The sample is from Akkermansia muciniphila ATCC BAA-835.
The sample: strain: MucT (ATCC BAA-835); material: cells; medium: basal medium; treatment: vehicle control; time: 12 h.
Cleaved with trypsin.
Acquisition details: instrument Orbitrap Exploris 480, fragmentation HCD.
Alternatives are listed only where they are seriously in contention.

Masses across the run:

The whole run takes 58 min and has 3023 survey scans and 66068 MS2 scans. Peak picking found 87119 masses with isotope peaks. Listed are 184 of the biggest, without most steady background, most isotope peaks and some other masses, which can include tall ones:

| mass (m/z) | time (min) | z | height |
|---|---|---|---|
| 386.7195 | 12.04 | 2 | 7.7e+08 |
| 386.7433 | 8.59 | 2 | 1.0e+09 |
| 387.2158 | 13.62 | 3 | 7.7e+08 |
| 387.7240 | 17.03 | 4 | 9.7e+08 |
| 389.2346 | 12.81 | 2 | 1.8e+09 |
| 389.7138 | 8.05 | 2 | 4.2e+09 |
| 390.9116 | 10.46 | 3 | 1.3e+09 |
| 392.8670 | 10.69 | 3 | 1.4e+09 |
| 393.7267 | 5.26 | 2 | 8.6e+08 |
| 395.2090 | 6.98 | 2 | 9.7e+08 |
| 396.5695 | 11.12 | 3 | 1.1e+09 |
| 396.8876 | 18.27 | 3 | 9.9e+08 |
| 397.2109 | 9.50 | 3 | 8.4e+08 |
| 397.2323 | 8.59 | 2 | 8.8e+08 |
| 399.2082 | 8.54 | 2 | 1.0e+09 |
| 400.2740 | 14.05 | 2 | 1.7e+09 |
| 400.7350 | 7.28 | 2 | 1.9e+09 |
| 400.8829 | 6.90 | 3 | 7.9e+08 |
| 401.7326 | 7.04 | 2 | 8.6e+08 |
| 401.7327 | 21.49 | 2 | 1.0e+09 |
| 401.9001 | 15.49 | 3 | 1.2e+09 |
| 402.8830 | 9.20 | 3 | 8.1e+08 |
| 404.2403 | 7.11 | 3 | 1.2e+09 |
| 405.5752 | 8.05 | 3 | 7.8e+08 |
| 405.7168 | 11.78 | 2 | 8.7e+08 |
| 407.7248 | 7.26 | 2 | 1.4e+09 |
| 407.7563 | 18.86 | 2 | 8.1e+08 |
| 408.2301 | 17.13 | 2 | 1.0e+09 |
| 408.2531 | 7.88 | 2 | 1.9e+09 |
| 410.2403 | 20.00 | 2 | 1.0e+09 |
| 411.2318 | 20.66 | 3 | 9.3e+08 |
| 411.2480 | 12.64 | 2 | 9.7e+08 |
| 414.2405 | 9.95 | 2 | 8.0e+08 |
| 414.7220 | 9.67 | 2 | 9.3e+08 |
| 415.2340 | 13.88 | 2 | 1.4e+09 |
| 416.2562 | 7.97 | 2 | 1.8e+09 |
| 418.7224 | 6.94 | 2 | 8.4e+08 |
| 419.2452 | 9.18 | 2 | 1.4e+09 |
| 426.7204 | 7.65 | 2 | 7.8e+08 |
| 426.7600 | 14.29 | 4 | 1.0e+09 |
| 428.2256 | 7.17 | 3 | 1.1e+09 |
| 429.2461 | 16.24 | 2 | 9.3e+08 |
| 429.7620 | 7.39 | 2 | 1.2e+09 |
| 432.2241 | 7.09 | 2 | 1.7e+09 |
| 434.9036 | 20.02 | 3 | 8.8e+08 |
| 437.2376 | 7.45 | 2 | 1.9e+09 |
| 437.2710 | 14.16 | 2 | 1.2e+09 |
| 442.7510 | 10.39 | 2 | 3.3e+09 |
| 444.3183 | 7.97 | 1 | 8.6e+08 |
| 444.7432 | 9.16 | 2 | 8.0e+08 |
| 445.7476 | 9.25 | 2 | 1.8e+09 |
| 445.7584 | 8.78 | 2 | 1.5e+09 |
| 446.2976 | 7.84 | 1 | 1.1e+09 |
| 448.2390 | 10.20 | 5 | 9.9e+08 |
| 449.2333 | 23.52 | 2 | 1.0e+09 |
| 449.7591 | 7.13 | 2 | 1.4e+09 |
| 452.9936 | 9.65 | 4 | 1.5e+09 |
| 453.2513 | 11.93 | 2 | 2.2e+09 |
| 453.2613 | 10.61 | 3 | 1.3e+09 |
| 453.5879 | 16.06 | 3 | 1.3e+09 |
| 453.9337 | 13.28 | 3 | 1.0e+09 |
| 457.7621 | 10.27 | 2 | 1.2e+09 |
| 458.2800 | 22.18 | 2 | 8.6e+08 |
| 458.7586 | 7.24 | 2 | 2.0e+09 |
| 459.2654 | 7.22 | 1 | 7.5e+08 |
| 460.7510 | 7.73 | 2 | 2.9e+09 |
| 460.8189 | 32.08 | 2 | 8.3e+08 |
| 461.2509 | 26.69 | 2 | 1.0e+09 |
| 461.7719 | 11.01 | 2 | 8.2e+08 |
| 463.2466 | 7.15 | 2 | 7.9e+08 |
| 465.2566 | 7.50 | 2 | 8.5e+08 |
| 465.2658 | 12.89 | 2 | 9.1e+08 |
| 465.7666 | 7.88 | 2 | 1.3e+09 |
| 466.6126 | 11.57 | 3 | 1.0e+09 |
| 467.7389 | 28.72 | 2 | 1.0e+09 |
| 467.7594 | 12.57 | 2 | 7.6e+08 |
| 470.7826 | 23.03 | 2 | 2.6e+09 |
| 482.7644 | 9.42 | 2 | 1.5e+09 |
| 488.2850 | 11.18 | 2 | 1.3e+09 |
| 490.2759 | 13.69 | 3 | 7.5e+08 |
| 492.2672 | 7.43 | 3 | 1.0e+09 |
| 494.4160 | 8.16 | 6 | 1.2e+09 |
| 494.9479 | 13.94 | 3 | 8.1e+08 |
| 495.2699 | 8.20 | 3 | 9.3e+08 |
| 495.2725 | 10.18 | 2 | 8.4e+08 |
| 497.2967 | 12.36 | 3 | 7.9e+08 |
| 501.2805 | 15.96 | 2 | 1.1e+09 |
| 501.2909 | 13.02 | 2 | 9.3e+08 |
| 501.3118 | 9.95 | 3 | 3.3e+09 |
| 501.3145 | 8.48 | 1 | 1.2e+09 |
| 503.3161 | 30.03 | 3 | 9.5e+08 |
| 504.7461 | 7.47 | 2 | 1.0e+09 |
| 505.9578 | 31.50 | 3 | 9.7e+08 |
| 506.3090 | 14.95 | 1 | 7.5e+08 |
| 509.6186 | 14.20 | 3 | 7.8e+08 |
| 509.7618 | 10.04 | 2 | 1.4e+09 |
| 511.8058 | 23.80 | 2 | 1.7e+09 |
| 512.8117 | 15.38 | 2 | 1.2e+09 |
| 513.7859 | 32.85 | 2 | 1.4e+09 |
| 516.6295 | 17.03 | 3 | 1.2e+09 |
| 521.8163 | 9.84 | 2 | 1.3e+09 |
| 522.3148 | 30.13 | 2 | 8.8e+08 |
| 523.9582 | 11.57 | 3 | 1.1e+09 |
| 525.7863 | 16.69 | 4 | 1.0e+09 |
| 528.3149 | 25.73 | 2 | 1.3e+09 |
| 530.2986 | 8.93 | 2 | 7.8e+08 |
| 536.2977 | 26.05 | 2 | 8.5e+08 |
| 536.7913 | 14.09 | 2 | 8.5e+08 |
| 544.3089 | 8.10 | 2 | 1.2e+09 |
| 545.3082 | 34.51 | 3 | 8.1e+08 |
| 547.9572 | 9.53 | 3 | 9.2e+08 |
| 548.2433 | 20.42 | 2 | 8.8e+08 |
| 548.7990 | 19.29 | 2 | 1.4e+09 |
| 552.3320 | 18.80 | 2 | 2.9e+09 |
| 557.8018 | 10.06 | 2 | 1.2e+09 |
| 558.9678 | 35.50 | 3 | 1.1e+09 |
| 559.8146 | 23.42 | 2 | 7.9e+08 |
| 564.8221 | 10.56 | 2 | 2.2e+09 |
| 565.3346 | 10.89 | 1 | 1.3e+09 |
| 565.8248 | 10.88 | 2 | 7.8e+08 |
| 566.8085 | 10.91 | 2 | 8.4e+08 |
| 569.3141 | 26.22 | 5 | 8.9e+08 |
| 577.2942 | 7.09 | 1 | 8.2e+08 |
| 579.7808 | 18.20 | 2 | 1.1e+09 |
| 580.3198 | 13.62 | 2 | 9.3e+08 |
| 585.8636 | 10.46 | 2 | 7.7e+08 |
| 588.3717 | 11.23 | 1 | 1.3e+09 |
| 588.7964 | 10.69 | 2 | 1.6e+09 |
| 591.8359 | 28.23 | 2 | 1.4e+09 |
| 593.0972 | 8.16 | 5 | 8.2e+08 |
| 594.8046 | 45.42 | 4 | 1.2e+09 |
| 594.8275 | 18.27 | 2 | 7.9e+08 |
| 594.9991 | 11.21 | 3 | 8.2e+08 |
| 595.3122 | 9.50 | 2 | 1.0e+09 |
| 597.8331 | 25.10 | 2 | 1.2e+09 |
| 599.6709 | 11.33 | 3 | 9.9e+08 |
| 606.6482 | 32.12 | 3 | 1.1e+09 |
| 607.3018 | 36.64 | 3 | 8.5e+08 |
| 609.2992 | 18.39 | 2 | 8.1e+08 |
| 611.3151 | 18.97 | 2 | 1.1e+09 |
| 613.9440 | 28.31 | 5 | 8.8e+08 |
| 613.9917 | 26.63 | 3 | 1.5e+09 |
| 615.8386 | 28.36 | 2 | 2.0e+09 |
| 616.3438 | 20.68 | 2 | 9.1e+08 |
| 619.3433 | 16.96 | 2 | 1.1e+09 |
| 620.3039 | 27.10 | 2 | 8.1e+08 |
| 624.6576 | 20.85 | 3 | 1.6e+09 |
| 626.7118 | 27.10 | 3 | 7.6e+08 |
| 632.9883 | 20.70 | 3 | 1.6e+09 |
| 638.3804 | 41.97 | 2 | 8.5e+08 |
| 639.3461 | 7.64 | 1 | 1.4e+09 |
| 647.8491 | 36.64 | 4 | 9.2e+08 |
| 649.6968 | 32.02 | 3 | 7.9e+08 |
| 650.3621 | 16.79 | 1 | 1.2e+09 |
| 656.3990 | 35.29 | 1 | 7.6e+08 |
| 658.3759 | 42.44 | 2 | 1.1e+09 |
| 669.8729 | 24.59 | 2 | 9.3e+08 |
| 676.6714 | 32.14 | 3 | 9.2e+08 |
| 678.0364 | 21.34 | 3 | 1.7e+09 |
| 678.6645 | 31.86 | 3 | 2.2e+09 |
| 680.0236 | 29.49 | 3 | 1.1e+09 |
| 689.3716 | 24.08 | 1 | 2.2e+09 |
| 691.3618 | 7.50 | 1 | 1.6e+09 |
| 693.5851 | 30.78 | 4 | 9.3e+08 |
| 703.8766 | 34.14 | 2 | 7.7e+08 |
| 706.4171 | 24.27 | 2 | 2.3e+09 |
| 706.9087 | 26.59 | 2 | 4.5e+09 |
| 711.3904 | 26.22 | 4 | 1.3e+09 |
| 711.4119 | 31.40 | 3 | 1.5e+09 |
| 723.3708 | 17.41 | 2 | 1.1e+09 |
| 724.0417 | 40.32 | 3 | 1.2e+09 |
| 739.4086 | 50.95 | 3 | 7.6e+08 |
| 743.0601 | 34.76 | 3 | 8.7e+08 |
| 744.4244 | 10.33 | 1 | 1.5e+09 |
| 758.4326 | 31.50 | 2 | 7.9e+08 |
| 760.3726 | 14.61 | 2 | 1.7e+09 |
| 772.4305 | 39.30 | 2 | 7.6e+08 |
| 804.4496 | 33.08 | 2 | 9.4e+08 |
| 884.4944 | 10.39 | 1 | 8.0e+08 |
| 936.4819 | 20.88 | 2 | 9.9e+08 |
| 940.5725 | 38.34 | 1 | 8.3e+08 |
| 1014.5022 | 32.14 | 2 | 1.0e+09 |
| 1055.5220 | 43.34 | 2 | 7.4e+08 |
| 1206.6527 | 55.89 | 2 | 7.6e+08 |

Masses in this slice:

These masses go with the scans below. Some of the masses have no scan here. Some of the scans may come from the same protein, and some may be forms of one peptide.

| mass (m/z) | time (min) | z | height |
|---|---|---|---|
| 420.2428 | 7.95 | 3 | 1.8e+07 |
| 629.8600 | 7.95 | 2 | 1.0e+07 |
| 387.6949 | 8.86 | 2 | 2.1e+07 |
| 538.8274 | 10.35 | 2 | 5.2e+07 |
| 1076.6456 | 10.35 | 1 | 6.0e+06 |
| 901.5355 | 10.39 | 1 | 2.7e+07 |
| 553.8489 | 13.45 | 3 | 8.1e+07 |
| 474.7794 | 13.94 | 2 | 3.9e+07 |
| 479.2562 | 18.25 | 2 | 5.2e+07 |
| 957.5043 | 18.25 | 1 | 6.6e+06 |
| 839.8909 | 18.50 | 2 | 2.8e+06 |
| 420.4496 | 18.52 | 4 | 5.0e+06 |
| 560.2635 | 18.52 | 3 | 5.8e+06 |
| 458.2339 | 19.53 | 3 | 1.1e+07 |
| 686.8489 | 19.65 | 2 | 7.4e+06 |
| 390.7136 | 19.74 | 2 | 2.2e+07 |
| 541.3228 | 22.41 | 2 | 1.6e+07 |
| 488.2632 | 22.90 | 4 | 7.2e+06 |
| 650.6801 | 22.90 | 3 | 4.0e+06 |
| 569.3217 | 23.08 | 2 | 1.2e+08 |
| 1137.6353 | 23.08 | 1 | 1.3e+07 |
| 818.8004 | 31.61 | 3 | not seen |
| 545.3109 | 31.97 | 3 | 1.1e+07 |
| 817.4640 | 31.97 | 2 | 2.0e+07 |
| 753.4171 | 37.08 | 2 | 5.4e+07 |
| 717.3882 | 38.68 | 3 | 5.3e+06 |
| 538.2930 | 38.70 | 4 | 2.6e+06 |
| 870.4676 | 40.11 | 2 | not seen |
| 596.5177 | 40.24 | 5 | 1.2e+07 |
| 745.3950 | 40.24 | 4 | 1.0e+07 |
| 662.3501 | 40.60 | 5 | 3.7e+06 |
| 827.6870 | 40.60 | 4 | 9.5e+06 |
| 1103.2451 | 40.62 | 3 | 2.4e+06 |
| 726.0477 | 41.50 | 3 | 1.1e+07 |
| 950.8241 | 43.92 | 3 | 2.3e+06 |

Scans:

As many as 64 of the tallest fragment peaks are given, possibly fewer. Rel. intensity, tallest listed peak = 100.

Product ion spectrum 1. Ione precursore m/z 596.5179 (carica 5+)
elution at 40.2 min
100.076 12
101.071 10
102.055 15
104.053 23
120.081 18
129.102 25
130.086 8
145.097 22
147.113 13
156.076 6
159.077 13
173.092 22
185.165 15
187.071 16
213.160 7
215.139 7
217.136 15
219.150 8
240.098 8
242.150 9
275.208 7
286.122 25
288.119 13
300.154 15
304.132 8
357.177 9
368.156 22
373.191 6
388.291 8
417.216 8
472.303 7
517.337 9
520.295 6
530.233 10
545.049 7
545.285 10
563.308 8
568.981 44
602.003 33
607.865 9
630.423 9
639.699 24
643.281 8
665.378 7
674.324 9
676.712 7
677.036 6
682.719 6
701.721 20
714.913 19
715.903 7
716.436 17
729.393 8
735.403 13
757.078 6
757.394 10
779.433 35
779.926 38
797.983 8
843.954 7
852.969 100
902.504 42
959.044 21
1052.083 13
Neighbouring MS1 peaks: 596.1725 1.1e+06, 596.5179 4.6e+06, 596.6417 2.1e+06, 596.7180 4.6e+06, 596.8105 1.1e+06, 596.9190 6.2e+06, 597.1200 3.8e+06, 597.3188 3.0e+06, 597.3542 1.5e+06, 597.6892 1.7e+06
Peptide: ATMLQETTGELVFEVDRDANKIEIKK
Confidence: near certain
Protein: Large ribosomal subunit protein uL23 (rplW, B2UMT8)
Annotation: y1 (147.113); y2 (275.208); y3 (388.291); y4 (517.337); y5 (630.423); y8++ (472.303); y10++ (607.865); y11++ (665.378); y12++ (714.913); y13++ (779.433); y14++ (852.969); y14+++ (568.981); y15++ (902.504); y15+++ (602.003); y16++ (959.044); y16+++ (639.699); y17+++ (682.719); y18++ (1052.083); y18+++ (701.721); y19+++ (735.403); b2 (173.092); b3 (304.132); b4 (417.216); b6 (674.324); y1-H2O (129.102); y1-NH3 (130.086); b3-H2O (286.122); a2 (145.097); int. TG (159.077); int. LV-CO (185.165); int. GE (187.071); int. LV (213.160); int. LQ (242.150); int. TGE (288.119); int. GEL (300.154); int. MLQ (373.191); imm. Q (101.071); imm. E (102.055); imm. M (104.053); imm. F (120.081)

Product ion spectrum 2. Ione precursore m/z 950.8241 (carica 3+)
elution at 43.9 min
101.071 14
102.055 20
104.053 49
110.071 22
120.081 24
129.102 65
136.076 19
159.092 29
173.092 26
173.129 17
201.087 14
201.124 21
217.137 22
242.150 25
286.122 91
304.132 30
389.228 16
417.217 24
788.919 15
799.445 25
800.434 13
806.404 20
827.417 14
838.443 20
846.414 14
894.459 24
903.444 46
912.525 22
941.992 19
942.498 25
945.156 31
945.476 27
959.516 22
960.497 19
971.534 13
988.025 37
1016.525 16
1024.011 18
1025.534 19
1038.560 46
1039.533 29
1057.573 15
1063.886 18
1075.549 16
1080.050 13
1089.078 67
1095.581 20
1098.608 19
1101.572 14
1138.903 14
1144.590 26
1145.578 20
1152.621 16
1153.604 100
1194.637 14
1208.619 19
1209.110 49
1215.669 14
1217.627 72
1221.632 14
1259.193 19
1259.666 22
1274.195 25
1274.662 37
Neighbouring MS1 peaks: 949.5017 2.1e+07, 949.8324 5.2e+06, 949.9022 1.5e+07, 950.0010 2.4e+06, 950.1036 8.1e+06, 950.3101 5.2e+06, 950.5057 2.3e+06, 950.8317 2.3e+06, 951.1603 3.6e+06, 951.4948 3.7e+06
Relative to scan 1, the neutral mass is about 128.10 Da lighter. Shared peaks include scan 1's b2, b3 and b4. Moved by the same mass, divided by the ion's charge: that scan's y14++ to 788.919 (y13++ here), y15++ to 838.443 (y14++ here), y18++ to 988.025 (y17++ here).
Peptide: ATMLQETTGELVFEVDRDANKIEIK
Confidence: very likely
Protein: Large ribosomal subunit protein uL23 (rplW, B2UMT8)
Annotation: y13++ (788.919); y14++ (838.443); y16++ (959.516); y17++ (988.025); y18++ (1038.560); y19++ (1089.078); y20++ (1153.604); y21++ (1217.627); b2 (173.092); b3 (304.132); b4 (417.217); y1-H2O (129.102); y8-H2O (912.525); y20-H2O++ (1144.590); y21-H2O++ (1208.619); y21-NH3++ (1209.110); b3-H2O (286.122); precursor-NH3+++ (945.156); int. LQ (242.150); imm. Q (101.071); imm. E (102.055); imm. M (104.053); imm. F (120.081)

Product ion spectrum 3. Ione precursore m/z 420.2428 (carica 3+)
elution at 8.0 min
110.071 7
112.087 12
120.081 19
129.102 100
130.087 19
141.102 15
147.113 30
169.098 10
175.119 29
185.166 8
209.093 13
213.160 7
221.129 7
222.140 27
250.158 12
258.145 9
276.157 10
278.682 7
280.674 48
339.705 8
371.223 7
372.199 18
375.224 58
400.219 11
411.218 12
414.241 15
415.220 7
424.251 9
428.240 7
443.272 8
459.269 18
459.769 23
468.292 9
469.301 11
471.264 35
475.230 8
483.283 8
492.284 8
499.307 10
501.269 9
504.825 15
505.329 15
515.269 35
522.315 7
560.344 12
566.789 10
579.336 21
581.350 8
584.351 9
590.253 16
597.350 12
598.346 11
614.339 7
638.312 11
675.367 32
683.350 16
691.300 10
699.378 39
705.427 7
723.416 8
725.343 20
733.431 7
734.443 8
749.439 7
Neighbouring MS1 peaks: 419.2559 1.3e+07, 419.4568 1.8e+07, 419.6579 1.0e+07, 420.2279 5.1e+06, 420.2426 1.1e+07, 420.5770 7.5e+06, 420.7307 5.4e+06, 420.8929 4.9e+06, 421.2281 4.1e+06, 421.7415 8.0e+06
Peptide: TNRVIDGKVEK
Confidence: near certain
Protein: Type III restriction protein res subunit (Amuc_1522, B2ULF6)
Annotation: y1 (147.113); y2 (276.157); y3 (375.224); y5 (560.344); y5++ (280.674); y6 (675.367); y9++ (522.315); y10++ (579.336); b3 (372.199); b4 (471.264); b5 (584.351); b6 (699.378); b9++ (492.284); y1-H2O (129.102); y1-NH3 (130.087); y2-H2O (258.145); b9-H2O++ (483.283); a4 (443.272); precursor-H2O+++ (414.241); int. DGKV (400.219); imm. R-NH3 (112.087)

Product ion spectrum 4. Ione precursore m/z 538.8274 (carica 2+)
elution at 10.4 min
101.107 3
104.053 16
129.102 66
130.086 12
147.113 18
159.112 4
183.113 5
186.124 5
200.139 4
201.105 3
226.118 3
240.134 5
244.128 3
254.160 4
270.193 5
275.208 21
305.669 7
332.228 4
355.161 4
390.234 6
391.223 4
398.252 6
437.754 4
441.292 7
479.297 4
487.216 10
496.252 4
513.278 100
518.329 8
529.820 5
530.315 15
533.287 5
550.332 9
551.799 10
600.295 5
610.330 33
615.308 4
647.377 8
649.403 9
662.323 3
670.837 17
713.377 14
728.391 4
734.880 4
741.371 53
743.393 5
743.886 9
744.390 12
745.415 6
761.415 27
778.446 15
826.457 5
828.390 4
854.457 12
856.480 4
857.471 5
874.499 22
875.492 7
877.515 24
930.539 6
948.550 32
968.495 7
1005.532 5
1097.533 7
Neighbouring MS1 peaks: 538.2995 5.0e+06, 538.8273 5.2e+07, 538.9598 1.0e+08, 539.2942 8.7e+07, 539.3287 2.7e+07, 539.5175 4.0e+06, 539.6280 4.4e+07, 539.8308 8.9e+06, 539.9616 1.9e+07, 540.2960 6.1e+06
Peptide: KAVEVAFGKK
Confidence: near certain
Protein: Large ribosomal subunit protein uL23 (rplW, B2UMT8)
Annotation: y1 (147.113); y2 (275.208); y3 (332.228); y4 (479.297); y5 (550.332); y6 (649.403); y7 (778.446); y8 (877.515); y9 (948.550); b2 (200.139); b9 (930.539); y1-H2O (129.102); y1-NH3 (130.086); y7-NH3 (761.415); b2-NH3 (183.113); b7-NH3 (728.391); a1 (101.107); precursor-H2O++ (529.820); precursor-NH3++ (530.315)
Another precursor seems to contribute: RLQDPMLNEKDKK (3+, m/z 538.96): b2 (270.193); y3 (390.234); b3 (398.252); b4 (513.278); y4 (518.329); b5 (610.330); b6 (741.371); b7 (854.457); y7 (874.499); b8 (968.495); y8 (1005.532); b9 (1097.533)

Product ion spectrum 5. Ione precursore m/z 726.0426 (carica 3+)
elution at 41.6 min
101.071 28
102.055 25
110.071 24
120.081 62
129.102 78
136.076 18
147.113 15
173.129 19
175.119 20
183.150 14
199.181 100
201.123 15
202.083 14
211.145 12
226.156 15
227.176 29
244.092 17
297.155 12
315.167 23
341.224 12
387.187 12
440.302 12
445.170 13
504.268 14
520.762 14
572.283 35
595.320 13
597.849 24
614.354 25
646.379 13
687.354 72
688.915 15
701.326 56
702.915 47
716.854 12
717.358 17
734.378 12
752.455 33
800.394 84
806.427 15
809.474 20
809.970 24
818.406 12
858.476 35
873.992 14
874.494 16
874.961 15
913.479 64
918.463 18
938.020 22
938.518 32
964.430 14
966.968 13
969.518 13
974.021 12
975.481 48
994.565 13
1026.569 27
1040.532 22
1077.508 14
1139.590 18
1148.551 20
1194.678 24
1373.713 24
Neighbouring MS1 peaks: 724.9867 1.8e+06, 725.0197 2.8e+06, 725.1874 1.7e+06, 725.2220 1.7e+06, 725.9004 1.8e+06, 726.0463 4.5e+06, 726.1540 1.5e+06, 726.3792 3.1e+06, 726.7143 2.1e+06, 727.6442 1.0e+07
Peptide: LINSIFDPKALDDMVVEEK
Confidence: very likely
Protein: Type III restriction protein res subunit (Amuc_1522, B2ULF6)
Annotation: y1 (147.113); y4 (504.268); y6 (734.378); y8 (964.430); y9 (1077.508); y10 (1148.551); y12 (1373.713); y12++ (687.354); y14++ (818.406); y16++ (918.463); y17++ (975.481); b2 (227.176); b3 (341.224); y1-H2O (129.102); y3-H2O (387.187); y6-NH3 (717.358); y17-NH3++ (966.968); b11-H2O (1194.678); b11-H2O++ (597.849); a2 (199.181); int. INS-H2O (297.155); int. INS (315.167); imm. E (102.055); imm. F (120.081)
Another precursor seems to contribute: IARVPSKEEIAPIVNEQLIVEFYSR (4+, m/z 725.90): y1 (175.119); b4 (440.302); y4 (572.283); y5 (701.326); y6 (800.394); y7 (913.479); y8 (1026.569)

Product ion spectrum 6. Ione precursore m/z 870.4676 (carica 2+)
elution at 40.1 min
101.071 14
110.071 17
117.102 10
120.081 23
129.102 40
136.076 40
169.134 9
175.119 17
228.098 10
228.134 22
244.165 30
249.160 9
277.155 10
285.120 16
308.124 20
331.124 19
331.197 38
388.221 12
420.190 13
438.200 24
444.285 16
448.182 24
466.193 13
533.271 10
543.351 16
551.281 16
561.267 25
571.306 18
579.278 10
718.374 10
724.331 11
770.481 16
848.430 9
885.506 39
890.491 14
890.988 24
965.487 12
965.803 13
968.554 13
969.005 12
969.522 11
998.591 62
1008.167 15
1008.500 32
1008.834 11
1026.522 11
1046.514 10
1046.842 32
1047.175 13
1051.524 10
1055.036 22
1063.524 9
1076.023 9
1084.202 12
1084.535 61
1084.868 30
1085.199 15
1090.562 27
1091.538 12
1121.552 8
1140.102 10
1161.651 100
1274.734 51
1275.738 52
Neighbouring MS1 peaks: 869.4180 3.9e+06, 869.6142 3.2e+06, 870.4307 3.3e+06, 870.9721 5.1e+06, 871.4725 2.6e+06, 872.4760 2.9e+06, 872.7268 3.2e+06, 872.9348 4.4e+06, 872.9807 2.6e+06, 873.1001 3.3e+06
Peptide: GTSGYLYLDNIVLSPK
Confidence: near certain
Protein: Type III restriction protein res subunit (Amuc_1522, B2ULF6)
Annotation: y2 (244.165); y3 (331.197); y4 (444.285); y5 (543.351); y7 (770.481); y8 (885.506); y9 (998.591); y10 (1161.651); y11 (1274.734); b5 (466.193); b6 (579.278); y1-H2O (129.102); b3-H2O (228.098); b4-H2O (285.120); b5-H2O (448.182); b6-H2O (561.267); b7-H2O (724.331); a5 (438.200); a6 (551.281); int. SGY (308.124); imm. Y (136.076); y11 13C (1275.738)

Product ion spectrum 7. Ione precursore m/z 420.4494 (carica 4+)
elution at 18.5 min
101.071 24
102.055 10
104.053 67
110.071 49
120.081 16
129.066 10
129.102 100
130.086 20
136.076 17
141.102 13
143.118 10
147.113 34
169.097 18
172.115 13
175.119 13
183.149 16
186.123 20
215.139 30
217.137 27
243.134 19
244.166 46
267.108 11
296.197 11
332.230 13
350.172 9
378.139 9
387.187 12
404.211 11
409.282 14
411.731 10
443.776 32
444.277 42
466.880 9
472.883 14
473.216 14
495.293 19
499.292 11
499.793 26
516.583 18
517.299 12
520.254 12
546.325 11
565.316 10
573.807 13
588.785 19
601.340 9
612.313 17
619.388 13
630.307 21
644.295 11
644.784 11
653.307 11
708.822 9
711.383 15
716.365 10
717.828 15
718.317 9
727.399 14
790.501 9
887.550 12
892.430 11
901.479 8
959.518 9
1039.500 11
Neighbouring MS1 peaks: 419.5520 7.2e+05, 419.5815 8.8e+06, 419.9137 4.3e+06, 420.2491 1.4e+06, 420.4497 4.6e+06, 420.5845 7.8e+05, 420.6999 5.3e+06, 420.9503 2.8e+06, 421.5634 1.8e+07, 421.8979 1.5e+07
Peptide: MLEEHFMEHYGKK
Confidence: near certain
Protein: Type III restriction protein res subunit (Amuc_1522, B2ULF6)
Annotation: y1 (147.113); y3 (332.230); y4 (495.293); y7 (892.430); y8 (1039.500); y8++ (520.254); y9++ (588.785); y10++ (653.307); y11++ (717.828); y12+++ (516.583); y1-H2O (129.102); y1-NH3 (130.086); y10-H2O++ (644.295); y11-H2O++ (708.822); a2 (217.137); imm. E (102.055); imm. M (104.053); imm. H (110.071); imm. F (120.081); imm. Y (136.076)

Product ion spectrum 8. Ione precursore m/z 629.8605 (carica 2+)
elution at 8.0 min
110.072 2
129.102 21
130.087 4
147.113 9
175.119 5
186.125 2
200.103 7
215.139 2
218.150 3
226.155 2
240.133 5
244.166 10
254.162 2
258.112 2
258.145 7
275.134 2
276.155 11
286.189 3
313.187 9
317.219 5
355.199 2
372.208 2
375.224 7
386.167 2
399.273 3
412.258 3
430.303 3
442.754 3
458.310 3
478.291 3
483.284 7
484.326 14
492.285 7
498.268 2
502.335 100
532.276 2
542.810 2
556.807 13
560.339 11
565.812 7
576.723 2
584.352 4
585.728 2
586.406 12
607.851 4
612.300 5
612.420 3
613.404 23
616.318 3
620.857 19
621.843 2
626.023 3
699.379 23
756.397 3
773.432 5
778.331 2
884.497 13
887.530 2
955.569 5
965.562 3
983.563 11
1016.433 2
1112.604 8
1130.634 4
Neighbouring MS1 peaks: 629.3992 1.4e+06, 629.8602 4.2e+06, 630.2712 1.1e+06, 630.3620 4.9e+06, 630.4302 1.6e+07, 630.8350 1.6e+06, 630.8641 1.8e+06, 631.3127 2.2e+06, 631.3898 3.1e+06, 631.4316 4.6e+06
Same neutral mass as scan 3, in a different charge state and at about the same time. The peaks in common include that scan's b5, b6, b9++, y1, y2, y3 and y5.
Peptide: TNRVIDGKVEK
Confidence: near certain
Protein: Type III restriction protein res subunit (Amuc_1522, B2ULF6)
Annotation: y1 (147.113); y2 (276.155); y3 (375.224); y5 (560.339); b5 (584.352); b6 (699.379); b7 (756.397); b8 (884.497); b8++ (442.754); b9 (983.563); b9++ (492.285); b10 (1112.604); b10++ (556.807); y1-H2O (129.102); y1-NH3 (130.087); y2-H2O (258.145); b9-H2O (965.562); b9-H2O++ (483.284); a9 (955.569); precursor-H2O++ (620.857)

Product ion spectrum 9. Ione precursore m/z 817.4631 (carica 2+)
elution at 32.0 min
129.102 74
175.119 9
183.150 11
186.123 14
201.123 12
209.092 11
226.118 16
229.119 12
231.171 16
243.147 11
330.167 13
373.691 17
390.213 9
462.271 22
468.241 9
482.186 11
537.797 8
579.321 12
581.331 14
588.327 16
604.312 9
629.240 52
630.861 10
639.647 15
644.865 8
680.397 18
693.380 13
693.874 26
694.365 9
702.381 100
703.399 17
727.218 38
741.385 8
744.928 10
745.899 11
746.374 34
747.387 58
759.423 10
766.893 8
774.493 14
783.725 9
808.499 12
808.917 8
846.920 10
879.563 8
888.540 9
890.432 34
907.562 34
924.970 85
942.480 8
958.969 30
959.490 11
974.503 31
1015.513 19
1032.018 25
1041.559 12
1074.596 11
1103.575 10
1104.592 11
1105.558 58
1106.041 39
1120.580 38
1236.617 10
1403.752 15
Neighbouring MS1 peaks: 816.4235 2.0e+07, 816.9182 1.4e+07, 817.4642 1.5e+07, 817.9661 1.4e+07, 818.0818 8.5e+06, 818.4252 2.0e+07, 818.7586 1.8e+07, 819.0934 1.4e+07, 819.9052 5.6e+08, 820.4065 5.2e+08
Peptide: KAYVKLANGETLDLV
Confidence: near certain
Protein: Large ribosomal subunit protein uL23 (rplW, B2UMT8)
Annotation: y2 (231.171); b4 (462.271); b7 (774.493); b8 (888.540); b10 (1074.596); b10++ (537.797); b11++ (588.327); b12++ (644.865); b13 (1403.752); b13++ (702.381); b11-H2O++ (579.321); b13-H2O++ (693.380); b13-NH3++ (693.874); int. TLD (330.167)

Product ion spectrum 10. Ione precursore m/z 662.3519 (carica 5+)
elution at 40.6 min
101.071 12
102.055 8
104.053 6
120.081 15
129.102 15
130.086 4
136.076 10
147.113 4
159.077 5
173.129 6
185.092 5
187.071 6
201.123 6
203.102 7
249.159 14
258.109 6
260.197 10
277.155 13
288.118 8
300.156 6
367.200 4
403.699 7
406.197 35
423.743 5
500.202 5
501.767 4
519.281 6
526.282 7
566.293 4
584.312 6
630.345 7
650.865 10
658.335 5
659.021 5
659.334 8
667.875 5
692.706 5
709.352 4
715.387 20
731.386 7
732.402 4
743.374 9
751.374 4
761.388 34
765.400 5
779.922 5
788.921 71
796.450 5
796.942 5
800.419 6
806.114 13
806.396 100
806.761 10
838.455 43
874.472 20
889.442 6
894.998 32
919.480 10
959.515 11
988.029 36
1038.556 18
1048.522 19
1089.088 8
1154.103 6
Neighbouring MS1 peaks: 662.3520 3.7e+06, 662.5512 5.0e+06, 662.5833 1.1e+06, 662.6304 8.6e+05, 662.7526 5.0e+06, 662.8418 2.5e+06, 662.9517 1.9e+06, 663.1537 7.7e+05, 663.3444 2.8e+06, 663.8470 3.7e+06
Against scan 2, this peptide measures about 457.27 Da heavier. The peaks in common include that scan's y13++, y14++, y16++, y17++, y18++ and y19++. Shifted by that mass: that scan's b3 to 761.388 (b7 here), b4 to 874.472 (b8 here).
Peptide: ISEKATMLQETTGELVFEVDRDANKIEIK
Confidence: near certain
Protein: Large ribosomal subunit protein uL23 (rplW, B2UMT8)
Annotation: y1 (147.113); y2 (260.197); y11++ (650.865); y12++ (715.387); y13++ (788.921); y13+++ (526.282); y14++ (838.455); y15++ (894.998); y16++ (959.515); y17++ (988.029); y17+++ (659.021); y18++ (1038.556); y18+++ (692.706); y19++ (1089.088); b2 (201.123); b6 (630.345); b7 (761.388); b8 (874.472); b9++ (501.767); b10++ (566.293); y1-H2O (129.102); y1-NH3 (130.086); y13-H2O++ (779.922); b7-H2O (743.374); b12-H2O++ (658.335); a2 (173.129); int. TG (159.077); int. TT-H2O (185.092); int. GE (187.071); int. TT (203.102); int. QE (258.109); int. TGE (288.118); int. GEL (300.156); imm. Q (101.071); imm. E (102.055); imm. M (104.053); imm. F (120.081)

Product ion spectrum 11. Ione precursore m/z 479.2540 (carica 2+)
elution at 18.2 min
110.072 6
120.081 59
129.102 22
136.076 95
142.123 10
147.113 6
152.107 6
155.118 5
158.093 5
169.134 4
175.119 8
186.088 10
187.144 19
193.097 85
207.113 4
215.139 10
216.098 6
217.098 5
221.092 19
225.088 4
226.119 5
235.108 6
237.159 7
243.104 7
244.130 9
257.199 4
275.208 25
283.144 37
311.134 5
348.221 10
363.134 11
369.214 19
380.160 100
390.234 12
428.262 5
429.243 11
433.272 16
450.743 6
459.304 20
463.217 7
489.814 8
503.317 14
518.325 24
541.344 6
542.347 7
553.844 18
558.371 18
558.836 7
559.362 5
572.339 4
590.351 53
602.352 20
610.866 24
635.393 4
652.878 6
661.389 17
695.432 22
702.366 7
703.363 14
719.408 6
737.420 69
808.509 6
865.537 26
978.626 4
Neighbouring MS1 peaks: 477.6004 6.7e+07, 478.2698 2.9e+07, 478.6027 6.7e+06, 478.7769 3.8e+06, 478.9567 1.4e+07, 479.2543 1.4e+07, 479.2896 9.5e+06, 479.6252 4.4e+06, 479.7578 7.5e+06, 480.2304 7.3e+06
Peptide: GYFSIDKK
Confidence: very likely
Protein: Type III restriction protein res subunit (Amuc_1522, B2ULF6)
Annotation: y1 (147.113); y2 (275.208); y3 (390.234); y4 (503.317); y5 (590.351); y6 (737.420); y6++ (369.214); y7++ (450.743); b2 (221.092); y1-H2O (129.102); y2-H2O (257.199); y5-H2O (572.339); y6-H2O (719.408); a2 (193.097); int. FS-CO (207.113); int. FS-H2O (217.098); int. FS (235.108); int. DK (244.130); int. FSID (463.217); imm. F (120.081); imm. Y (136.076)
Another precursor seems to contribute: LTNAGLGLHVGKVR (3+, m/z 478.96): y1 (175.119); b2 (215.139); y4 (459.304); y5 (558.371); y6 (695.432); y7 (808.509); y8 (865.537); y9 (978.626)

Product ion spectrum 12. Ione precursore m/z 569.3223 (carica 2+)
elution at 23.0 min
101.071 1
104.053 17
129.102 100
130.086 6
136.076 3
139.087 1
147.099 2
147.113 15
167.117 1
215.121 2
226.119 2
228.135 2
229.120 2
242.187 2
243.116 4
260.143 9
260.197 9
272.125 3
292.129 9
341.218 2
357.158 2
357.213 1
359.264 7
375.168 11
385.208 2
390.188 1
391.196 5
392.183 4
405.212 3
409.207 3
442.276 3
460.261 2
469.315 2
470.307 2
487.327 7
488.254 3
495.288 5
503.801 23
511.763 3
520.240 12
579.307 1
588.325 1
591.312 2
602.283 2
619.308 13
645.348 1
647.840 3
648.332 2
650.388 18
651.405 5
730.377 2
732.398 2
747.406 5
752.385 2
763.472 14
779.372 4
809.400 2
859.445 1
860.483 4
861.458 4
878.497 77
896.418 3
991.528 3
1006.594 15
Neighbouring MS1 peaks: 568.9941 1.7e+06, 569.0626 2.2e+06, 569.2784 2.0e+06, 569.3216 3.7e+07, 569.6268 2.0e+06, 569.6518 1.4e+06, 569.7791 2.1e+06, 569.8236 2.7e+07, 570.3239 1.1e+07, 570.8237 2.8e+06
Peptide: MKDIYQVIK
Confidence: near certain
Protein: Large ribosomal subunit protein uL23 (rplW, B2UMT8)
Annotation: y1 (147.113); y2 (260.197); y3 (359.264); y4 (487.327); y5 (650.388); y6 (763.472); y7 (878.497); y8 (1006.594); y8++ (503.801); b2 (260.143); b3 (375.168); b4 (488.254); b6 (779.372); b6++ (390.188); b8 (991.528); y1-H2O (129.102); y1-NH3 (130.086); y2-H2O (242.187); y4-H2O (469.315); y7-H2O (860.483); y8-NH3++ (495.288); b2-NH3 (243.116); b3-H2O (357.158); a4 (460.261); int. QV (228.135); int. DI (229.120); int. YQ (292.129); int. QVI (341.218); int. KDI (357.213); int. YQV (391.196); int. DIY (392.183); int. IYQ (405.212); int. DIYQ (520.240); imm. Q (101.071); imm. M (104.053); imm. Y (136.076)

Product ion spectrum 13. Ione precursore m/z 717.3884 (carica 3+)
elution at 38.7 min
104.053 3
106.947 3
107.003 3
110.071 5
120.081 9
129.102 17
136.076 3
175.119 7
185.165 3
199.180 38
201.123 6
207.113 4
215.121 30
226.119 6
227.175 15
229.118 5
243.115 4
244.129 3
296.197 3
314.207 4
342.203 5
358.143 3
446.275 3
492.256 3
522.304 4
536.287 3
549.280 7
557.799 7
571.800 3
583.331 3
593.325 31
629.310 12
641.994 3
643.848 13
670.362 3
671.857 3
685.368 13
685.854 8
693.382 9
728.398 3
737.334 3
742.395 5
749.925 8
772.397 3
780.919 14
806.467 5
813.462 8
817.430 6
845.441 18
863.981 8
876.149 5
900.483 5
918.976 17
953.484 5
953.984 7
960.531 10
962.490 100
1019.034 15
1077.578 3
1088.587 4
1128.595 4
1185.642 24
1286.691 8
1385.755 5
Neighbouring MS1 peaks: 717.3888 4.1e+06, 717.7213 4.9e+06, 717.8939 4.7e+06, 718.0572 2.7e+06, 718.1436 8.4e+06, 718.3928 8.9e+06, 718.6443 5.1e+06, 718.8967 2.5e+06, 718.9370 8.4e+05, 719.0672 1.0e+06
Peptide: LLSFEEPTRFIFSHSALR
Confidence: near certain
Protein: Type III restriction protein res subunit (Amuc_1522, B2ULF6)
Annotation: y1 (175.119); y4 (446.275); y5 (583.331); y6 (670.362); y7 (817.430); y9 (1077.578); y13++ (780.919); y14++ (845.441); y15++ (918.976); y16++ (962.490); y16+++ (641.994); y17++ (1019.034); b2 (227.175); b3 (314.207); y13-NH3++ (772.397); y16-H2O++ (953.484); y16-NH3++ (953.984); b3-H2O (296.197); a2 (199.180); int. LS (201.123); imm. H (110.071); imm. F (120.081)

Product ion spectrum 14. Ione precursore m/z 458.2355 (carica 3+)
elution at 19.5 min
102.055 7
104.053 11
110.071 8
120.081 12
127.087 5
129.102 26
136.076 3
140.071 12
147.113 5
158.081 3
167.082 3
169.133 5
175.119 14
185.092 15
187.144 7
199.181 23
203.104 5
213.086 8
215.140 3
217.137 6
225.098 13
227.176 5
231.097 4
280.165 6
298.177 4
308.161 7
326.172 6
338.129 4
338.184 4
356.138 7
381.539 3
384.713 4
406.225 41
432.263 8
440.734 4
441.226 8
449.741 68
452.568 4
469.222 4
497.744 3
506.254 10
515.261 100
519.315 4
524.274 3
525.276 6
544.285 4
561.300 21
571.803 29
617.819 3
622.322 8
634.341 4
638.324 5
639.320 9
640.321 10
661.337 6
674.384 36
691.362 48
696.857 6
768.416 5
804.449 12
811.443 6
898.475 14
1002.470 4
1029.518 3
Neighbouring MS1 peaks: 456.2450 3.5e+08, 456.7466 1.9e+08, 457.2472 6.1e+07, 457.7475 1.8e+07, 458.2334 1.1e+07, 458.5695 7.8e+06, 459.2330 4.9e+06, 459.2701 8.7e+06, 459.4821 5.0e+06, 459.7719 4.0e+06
Peptide: ETIMSHLEKER
Confidence: near certain
Protein: Type III restriction protein res subunit (Amuc_1522, B2ULF6)
Annotation: y1 (175.119); y4 (561.300); y5 (674.384); y6 (811.443); y6++ (406.225); y7 (898.475); y7++ (449.741); y8 (1029.518); y8++ (515.261); y9++ (571.803); y9+++ (381.539); y10++ (622.322); b2 (231.097); y7-H2O++ (440.734); y7-NH3++ (441.226); y8-H2O++ (506.254); b2-H2O (213.086); b3-H2O (326.172); a1 (102.055); a2 (203.104); int. TI-CO (187.144); int. TI (215.140); int. SH (225.098); int. MSH-H2O (338.129); int. SHL (338.184); int. MSH (356.138); int. IMSH (469.222); imm. M (104.053); imm. H (110.071)

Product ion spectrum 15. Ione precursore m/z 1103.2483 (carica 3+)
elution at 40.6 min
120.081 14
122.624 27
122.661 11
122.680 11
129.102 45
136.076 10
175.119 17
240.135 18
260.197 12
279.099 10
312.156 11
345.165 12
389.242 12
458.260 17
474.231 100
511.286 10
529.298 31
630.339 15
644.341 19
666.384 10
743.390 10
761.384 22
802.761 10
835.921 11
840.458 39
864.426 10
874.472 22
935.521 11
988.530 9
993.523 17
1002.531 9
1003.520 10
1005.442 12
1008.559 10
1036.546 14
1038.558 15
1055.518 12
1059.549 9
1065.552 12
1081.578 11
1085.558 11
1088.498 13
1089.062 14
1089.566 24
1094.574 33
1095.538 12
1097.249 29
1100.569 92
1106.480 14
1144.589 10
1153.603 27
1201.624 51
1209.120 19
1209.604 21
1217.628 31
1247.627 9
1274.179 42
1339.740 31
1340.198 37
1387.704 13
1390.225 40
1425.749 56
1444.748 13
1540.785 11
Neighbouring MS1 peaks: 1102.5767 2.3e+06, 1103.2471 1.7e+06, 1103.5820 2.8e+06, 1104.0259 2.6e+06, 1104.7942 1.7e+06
Same neutral mass as scan 10, in a different charge state and at about the same time. Recurring here: scan 10's b6, b7, b8, y2 and y18++.
Peptide: ISEKATMLQETTGELVFEVDRDANKIEIK
Confidence: very likely
Protein: Large ribosomal subunit protein uL23 (rplW, B2UMT8)
Annotation: y2 (260.197); y3 (389.242); y18++ (1038.558); y19++ (1089.062); y20++ (1153.603); y21++ (1217.628); y22++ (1274.179); y24++ (1390.225); y25++ (1425.749); y26+++ (993.523); y28+++ (1065.552); b4 (458.260); b5 (529.298); b6 (630.339); b7 (761.384); b8 (874.472); b9 (1002.531); y1-H2O (129.102); y20-H2O++ (1144.589); y21-NH3++ (1209.120); b3-H2O (312.156); b5-H2O (511.286); b7-H2O (743.390); precursor-H2O+++ (1097.249); imm. F (120.081); y19++ 13C (1089.566)

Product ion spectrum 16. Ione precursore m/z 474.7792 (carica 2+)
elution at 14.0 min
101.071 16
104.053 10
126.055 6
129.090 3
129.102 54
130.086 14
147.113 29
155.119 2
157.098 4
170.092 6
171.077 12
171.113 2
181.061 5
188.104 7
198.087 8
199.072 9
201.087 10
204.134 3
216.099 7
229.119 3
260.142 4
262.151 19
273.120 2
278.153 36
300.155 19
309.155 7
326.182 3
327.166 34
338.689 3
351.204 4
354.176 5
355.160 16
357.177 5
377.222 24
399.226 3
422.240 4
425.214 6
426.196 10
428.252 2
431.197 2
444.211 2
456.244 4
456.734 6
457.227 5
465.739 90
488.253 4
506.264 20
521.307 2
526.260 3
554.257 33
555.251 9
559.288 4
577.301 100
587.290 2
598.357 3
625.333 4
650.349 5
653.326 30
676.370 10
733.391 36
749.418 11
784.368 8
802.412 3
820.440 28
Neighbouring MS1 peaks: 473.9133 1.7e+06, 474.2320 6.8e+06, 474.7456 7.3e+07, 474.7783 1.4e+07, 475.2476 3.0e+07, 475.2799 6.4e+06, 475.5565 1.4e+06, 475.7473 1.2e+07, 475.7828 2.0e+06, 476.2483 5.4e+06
Relative to scan 4, the neutral mass is about 128.10 Da lighter. The peaks in common include that scan's y1. Shifted by that mass: that scan's y3 to 204.134 (y2 here), y4 to 351.204 (y3 here), y5 to 422.240 (y4 here), y6 to 521.307 (y5 here), y7 to 650.349 (y6 here).
Peptide: KAVEVAFGK
Confidence: very likely
Protein: Large ribosomal subunit protein uL23 (rplW, B2UMT8)
Annotation: y1 (147.113); y2 (204.134); y3 (351.204); y4 (422.240); y5 (521.307); y6 (650.349); y7 (749.418); b4 (428.252); b6 (598.357); y1-H2O (129.102); y1-NH3 (130.086)

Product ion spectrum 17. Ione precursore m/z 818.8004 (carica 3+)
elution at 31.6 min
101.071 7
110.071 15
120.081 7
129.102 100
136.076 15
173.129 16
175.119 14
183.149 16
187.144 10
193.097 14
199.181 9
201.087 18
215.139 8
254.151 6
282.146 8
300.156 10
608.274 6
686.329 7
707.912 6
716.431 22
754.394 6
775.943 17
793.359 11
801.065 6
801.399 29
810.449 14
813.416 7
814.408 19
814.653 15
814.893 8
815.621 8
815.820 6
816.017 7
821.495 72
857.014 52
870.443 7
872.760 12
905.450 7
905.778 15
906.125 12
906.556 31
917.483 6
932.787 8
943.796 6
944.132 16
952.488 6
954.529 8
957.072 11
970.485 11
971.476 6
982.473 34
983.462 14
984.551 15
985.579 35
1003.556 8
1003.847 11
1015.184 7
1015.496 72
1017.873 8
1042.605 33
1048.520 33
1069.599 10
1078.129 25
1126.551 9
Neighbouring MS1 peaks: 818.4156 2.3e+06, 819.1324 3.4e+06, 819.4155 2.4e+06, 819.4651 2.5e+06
Peptide: EAVANGTVAPLPPRLQPIAEGVVR
Confidence: very likely
Protein: Type III restriction protein res subunit (Amuc_1522, B2ULF6)
Annotation: y1 (175.119); y13++ (716.431); y15++ (821.495); y16++ (857.014); y17++ (906.556); y18++ (957.072); y19++ (985.579); y20++ (1042.605); y21++ (1078.129); b2 (201.087); b3 (300.156); b9 (813.416); y13-NH3++ (707.912); b3-H2O (282.146); imm. Q (101.071)

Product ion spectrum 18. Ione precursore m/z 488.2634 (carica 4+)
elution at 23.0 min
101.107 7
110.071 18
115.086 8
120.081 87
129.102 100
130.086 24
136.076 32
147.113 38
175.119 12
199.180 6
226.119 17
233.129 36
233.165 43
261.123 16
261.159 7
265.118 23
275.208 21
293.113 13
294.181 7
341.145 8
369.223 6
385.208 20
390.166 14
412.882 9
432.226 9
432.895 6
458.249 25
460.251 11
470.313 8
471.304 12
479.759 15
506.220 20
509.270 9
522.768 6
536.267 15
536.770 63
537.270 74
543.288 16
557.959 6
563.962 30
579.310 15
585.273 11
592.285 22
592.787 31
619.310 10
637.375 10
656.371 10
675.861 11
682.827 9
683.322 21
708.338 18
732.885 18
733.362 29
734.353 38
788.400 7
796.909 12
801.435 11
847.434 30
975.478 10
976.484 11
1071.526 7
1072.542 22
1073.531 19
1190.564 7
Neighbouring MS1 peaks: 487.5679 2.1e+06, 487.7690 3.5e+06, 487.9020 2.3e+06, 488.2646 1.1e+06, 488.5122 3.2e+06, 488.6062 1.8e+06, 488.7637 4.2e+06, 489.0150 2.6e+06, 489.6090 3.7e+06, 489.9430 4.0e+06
Peptide: FLPQDVHRGYFSIDKK
Confidence: very likely
Protein: Type III restriction protein res subunit (Amuc_1522, B2ULF6)
Annotation: y1 (147.113); y2 (275.208); y12++ (732.885); y13++ (796.909); y14+++ (563.962); b2 (261.159); y1-H2O (129.102); y1-NH3 (130.086); y13-NH3++ (788.400); a2 (233.165); int. PQD (341.145); imm. K (101.107); imm. H (110.071); imm. F (120.081); imm. Y (136.076)

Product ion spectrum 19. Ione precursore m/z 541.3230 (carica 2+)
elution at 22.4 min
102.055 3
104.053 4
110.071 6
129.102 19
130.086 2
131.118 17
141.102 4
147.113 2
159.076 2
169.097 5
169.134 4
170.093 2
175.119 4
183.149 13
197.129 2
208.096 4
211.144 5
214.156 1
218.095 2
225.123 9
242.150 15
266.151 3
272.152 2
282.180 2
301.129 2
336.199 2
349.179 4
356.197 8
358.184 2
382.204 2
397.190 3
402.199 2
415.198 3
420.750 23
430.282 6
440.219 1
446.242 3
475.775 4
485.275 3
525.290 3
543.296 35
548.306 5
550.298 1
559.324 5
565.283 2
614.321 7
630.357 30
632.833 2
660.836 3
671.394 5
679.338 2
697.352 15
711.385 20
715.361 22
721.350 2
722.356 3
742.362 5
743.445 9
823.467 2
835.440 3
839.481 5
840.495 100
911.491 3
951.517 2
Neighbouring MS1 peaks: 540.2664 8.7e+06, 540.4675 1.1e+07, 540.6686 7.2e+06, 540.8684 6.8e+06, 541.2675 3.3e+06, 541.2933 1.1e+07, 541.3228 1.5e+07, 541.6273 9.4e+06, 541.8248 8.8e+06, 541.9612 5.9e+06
Peptide: LQPIAEGVVR
Confidence: near certain
Protein: Type III restriction protein res subunit (Amuc_1522, B2ULF6)
Annotation: y1 (175.119); y4 (430.282); y5 (559.324); y6 (630.357); y7 (743.445); y8 (840.495); y8++ (420.750); b2 (242.150); y8-NH3 (823.467); y9-H2O++ (475.775); b2-NH3 (225.123); a2 (214.156); int. PI-CO (183.149); int. PI (211.144); int. PIA (282.180); imm. E (102.055)
Another precursor seems to contribute: KADGLETPVPAPPAMK (3+, m/z 541.29): y1 (147.113); y4 (446.242); b5 (485.275); y5 (543.296); y7 (711.385); b7 (715.361); b9 (911.491)

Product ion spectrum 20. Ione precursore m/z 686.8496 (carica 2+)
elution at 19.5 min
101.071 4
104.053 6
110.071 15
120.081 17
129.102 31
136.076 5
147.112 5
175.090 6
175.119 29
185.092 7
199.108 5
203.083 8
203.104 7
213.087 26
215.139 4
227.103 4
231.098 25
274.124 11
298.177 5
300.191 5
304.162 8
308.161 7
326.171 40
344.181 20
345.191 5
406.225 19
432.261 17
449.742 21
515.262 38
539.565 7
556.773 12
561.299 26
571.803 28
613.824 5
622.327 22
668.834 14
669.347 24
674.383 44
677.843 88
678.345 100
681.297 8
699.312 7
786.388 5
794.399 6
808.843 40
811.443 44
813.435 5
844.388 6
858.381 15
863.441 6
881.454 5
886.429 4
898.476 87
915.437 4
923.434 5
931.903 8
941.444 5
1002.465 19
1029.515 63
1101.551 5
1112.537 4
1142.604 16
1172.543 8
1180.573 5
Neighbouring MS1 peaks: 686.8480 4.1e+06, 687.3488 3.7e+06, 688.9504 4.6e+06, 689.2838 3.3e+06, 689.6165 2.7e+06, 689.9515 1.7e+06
Same neutral mass as scan 14, at another charge and at about the same time. Shared peaks include scan 14's y6, y6++, y7, y7++, y8, y8++, y9++ and y10++.
Peptide: ETIMSHLEKER
Confidence: near certain
Protein: Type III restriction protein res subunit (Amuc_1522, B2ULF6)
Annotation: y1 (175.119); y2 (304.162); y3 (432.261); y4 (561.299); y5 (674.383); y6 (811.443); y6++ (406.225); y7 (898.476); y7++ (449.742); y8 (1029.515); y8++ (515.262); y9 (1142.604); y9++ (571.803); y10++ (622.327); b2 (231.098); b3 (344.181); b6 (699.312); b8 (941.444); y7-NH3 (881.454); b2-H2O (213.087); b3-H2O (326.171); b6-H2O (681.297); b8-H2O (923.434); b10-H2O (1180.573); a2 (203.104); precursor-H2O++ (677.843); int. TI (215.139); imm. M (104.053); imm. H (110.071); precursor-H2O++ 13C (678.345)
Another precursor seems to contribute: AMAVSETAWGSHK (2+, m/z 687.83): y1 (147.112); b3 (274.124); y7 (786.388); y8 (915.437); y9 (1002.465)

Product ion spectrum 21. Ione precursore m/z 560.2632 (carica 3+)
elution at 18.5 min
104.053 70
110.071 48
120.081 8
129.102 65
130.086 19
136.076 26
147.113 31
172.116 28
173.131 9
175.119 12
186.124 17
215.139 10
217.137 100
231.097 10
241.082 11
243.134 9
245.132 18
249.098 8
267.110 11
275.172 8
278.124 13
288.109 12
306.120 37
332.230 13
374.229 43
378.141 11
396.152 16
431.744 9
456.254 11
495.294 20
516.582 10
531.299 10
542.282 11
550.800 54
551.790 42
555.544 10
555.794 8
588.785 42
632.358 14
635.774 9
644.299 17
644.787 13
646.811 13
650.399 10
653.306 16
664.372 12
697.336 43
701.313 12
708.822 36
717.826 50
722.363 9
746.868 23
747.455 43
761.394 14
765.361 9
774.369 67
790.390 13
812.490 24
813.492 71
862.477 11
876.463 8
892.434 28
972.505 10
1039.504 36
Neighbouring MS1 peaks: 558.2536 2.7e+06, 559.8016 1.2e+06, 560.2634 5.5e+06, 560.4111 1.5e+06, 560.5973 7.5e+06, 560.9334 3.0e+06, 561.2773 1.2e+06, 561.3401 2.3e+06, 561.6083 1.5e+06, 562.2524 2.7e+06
Same neutral mass as scan 7, at another charge and at about the same time. Shared peaks include scan 7's y3, y4, y7, y8, y9++, y10++, y11++ and y12+++.
Peptide: MLEEHFMEHYGKK
Confidence: near certain
Protein: Type III restriction protein res subunit (Amuc_1522, B2ULF6)
Annotation: y1 (147.113); y3 (332.230); y4 (495.294); y5 (632.358); y6 (761.394); y7 (892.434); y8 (1039.504); y9++ (588.785); y10++ (653.306); y11++ (717.826); y12++ (774.369); y12+++ (516.582); b2 (245.132); y1-H2O (129.102); y1-NH3 (130.086); y10-H2O++ (644.299); y10-NH3++ (644.787); y11-H2O++ (708.822); y12-H2O++ (765.361); a2 (217.137); int. GK (186.124); int. LE-CO (215.139); int. LE (243.134); int. EH-H2O (249.098); int. EH (267.110); int. EEH-H2O (378.141); int. EEH (396.152); imm. M (104.053); imm. H (110.071); imm. F (120.081); imm. Y (136.076)

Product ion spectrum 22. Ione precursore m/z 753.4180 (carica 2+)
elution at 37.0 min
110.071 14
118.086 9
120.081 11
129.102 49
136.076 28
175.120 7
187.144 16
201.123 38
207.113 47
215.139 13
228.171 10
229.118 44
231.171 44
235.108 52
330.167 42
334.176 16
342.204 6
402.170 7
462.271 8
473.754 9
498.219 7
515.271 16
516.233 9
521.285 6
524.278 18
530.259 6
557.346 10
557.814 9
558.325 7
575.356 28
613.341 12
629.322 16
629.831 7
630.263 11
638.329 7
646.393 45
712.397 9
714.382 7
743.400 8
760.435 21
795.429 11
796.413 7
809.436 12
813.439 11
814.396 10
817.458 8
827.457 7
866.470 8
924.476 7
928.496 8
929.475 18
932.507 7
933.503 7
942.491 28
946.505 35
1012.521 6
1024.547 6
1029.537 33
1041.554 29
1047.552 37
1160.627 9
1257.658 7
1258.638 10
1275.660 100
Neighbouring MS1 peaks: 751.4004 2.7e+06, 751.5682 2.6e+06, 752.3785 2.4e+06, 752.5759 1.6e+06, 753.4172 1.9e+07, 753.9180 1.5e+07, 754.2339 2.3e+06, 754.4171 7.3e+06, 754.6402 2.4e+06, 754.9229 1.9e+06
Relative to scan 9, the neutral mass is about 128.09 Da lighter. Recurring here: scan 9's y2. Shifted by that mass, divided by the ion's charge: scan 9's b4 to 334.176 (b3 here), b7 to 646.393 (b6 here), b8 to 760.435 (b7 here), b10 to 946.505 (b9 here), b10++ to 473.754 (b9++ here).
Peptide: AYVKLANGETLDLV
Confidence: near certain
Protein: Large ribosomal subunit protein uL23 (rplW, B2UMT8)
Annotation: y1 (118.086); y2 (231.171); b2 (235.108); b3 (334.176); b4 (462.271); b5 (575.356); b6 (646.393); b7 (760.435); b8 (817.458); b9 (946.505); b9++ (473.754); b10 (1047.552); b10++ (524.278); b11 (1160.627); b12 (1275.660); b12++ (638.329); b5-H2O (557.346); b5-NH3 (558.325); b9-H2O (928.496); b9-NH3 (929.475); b10-H2O (1029.537); b10-H2O++ (515.271); b12-H2O (1257.658); b12-NH3 (1258.638); b12-H2O++ (629.322); a2 (207.113); int. TL-CO (187.144); int. LD-CO (201.123); int. TL (215.139); int. VK (228.171); int. LD (229.118); int. TLD (330.167); int. LDL (342.204); imm. Y (136.076)

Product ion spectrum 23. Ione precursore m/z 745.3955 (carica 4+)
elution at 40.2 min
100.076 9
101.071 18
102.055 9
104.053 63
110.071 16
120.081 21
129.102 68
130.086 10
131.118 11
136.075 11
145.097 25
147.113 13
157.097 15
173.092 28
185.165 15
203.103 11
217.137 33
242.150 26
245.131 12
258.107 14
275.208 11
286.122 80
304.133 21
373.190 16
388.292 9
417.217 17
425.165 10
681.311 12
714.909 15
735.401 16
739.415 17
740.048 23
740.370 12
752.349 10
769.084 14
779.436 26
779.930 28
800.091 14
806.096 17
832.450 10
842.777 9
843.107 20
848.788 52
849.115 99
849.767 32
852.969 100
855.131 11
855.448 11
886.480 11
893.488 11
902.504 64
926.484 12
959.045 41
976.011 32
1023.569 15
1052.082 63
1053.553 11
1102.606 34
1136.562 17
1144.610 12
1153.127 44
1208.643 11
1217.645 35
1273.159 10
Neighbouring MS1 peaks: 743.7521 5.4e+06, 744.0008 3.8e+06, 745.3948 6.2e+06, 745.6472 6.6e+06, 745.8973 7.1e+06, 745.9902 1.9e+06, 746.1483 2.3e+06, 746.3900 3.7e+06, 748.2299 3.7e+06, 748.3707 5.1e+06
The same neutral mass as scan 1, at another charge and at about the same time. Recurring here: scan 1's y3, y12++, y13++, y14++, y15++, y16++, y18++ and y19+++.
Peptide: ATMLQETTGELVFEVDRDANKIEIKK
Confidence: near certain
Protein: Large ribosomal subunit protein uL23 (rplW, B2UMT8)
Annotation: y1 (147.113); y2 (275.208); y3 (388.292); y12++ (714.909); y13++ (779.436); y14++ (852.969); y15++ (902.504); y16++ (959.045); y17++ (1023.569); y18++ (1052.082); y19++ (1102.606); y19+++ (735.401); y20++ (1153.127); y20+++ (769.084); y21++ (1217.645); b2 (173.092); b3 (304.133); b4 (417.217); y1-H2O (129.102); y1-NH3 (130.086); y15-H2O++ (893.488); y20-NH3++ (1144.610); y21-H2O++ (1208.643); y22-NH3++ (1273.159); b3-H2O (286.122); a2 (145.097); int. TT (203.103); int. ML-CO (217.137); int. LQ (242.150); int. ML (245.131); int. QE (258.107); int. MLQ (373.190); imm. Q (101.071); imm. E (102.055); imm. M (104.053); imm. F (120.081)

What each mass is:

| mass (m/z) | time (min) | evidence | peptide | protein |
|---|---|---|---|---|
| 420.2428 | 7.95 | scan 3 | TNRVIDGKVEK | Type III restriction protein res subunit (B2ULF6) |
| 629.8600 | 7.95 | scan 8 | TNRVIDGKVEK | Type III restriction protein res subunit (B2ULF6) |
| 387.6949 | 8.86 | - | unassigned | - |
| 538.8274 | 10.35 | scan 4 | KAVEVAFGKK | rplW |
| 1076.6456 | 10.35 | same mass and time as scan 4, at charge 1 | KAVEVAFGKK | rplW |
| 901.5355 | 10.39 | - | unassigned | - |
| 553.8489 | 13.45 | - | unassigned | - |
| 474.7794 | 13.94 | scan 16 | KAVEVAFGK | rplW |
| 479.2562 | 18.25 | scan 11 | GYFSIDKK | Type III restriction protein res subunit (B2ULF6) |
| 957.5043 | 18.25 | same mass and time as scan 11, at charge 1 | GYFSIDKK | Type III restriction protein res subunit (B2ULF6) |
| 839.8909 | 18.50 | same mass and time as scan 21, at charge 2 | MLEEHFMEHYGKK | Type III restriction protein res subunit (B2ULF6) |
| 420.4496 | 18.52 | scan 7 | MLEEHFMEHYGKK | Type III restriction protein res subunit (B2ULF6) |
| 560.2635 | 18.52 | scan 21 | MLEEHFMEHYGKK | Type III restriction protein res subunit (B2ULF6) |
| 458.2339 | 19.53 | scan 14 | ETIMSHLEKER | Type III restriction protein res subunit (B2ULF6) |
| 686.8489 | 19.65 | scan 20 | ETIMSHLEKER | Type III restriction protein res subunit (B2ULF6) |
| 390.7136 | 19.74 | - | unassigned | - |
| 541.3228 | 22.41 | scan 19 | LQPIAEGVVR | Type III restriction protein res subunit (B2ULF6) |
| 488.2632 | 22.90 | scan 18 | FLPQDVHRGYFSIDKK | Type III restriction protein res subunit (B2ULF6) |
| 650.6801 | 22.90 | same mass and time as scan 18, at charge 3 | FLPQDVHRGYFSIDKK | Type III restriction protein res subunit (B2ULF6) |
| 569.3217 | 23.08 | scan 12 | MKDIYQVIK | rplW |
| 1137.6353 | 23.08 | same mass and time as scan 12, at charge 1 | MKDIYQVIK | rplW |
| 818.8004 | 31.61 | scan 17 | EAVANGTVAPLPPRLQPIAEGVVR | Type III restriction protein res subunit (B2ULF6) |
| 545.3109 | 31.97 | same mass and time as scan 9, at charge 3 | KAYVKLANGETLDLV | rplW |
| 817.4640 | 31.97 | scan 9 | KAYVKLANGETLDLV | rplW |
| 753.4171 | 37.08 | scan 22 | AYVKLANGETLDLV | rplW |
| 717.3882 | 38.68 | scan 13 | LLSFEEPTRFIFSHSALR | Type III restriction protein res subunit (B2ULF6) |
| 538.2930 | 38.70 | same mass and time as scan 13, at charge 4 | LLSFEEPTRFIFSHSALR | Type III restriction protein res subunit (B2ULF6) |
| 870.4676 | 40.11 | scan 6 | GTSGYLYLDNIVLSPK | Type III restriction protein res subunit (B2ULF6) |
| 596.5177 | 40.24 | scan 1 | ATMLQETTGELVFEVDRDANKIEIKK | rplW |
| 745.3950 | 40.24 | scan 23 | ATMLQETTGELVFEVDRDANKIEIKK | rplW |
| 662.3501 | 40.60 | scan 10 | ISEKATMLQETTGELVFEVDRDANKIEIK | rplW |
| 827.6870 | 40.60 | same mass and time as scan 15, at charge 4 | ISEKATMLQETTGELVFEVDRDANKIEIK | rplW |
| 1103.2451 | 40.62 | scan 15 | ISEKATMLQETTGELVFEVDRDANKIEIK | rplW |
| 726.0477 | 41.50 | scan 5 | LINSIFDPKALDDMVVEEK | Type III restriction protein res subunit (B2ULF6) |
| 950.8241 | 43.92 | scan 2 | ATMLQETTGELVFEVDRDANKIEIK | rplW |

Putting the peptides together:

- Scans 1, 2, 4, 9, 10, 12, 15, 16, 22 and 23: 8 peptides of Large ribosomal subunit protein uL23 (rplW, B2UMT8). These scans cover residues 1-9, 13-51 and 80-94 of its 94 residues.
- Scans 3, 5, 6, 7, 8, 11, 13, 14, 17, 18, 19, 20 and 21: 10 peptides of Type III restriction protein res subunit (Amuc_1522, B2ULF6). These scans cover residues 142-154, 294-309, 392-402, 467-493, 514-531 and 667-709 of its 1008 residues.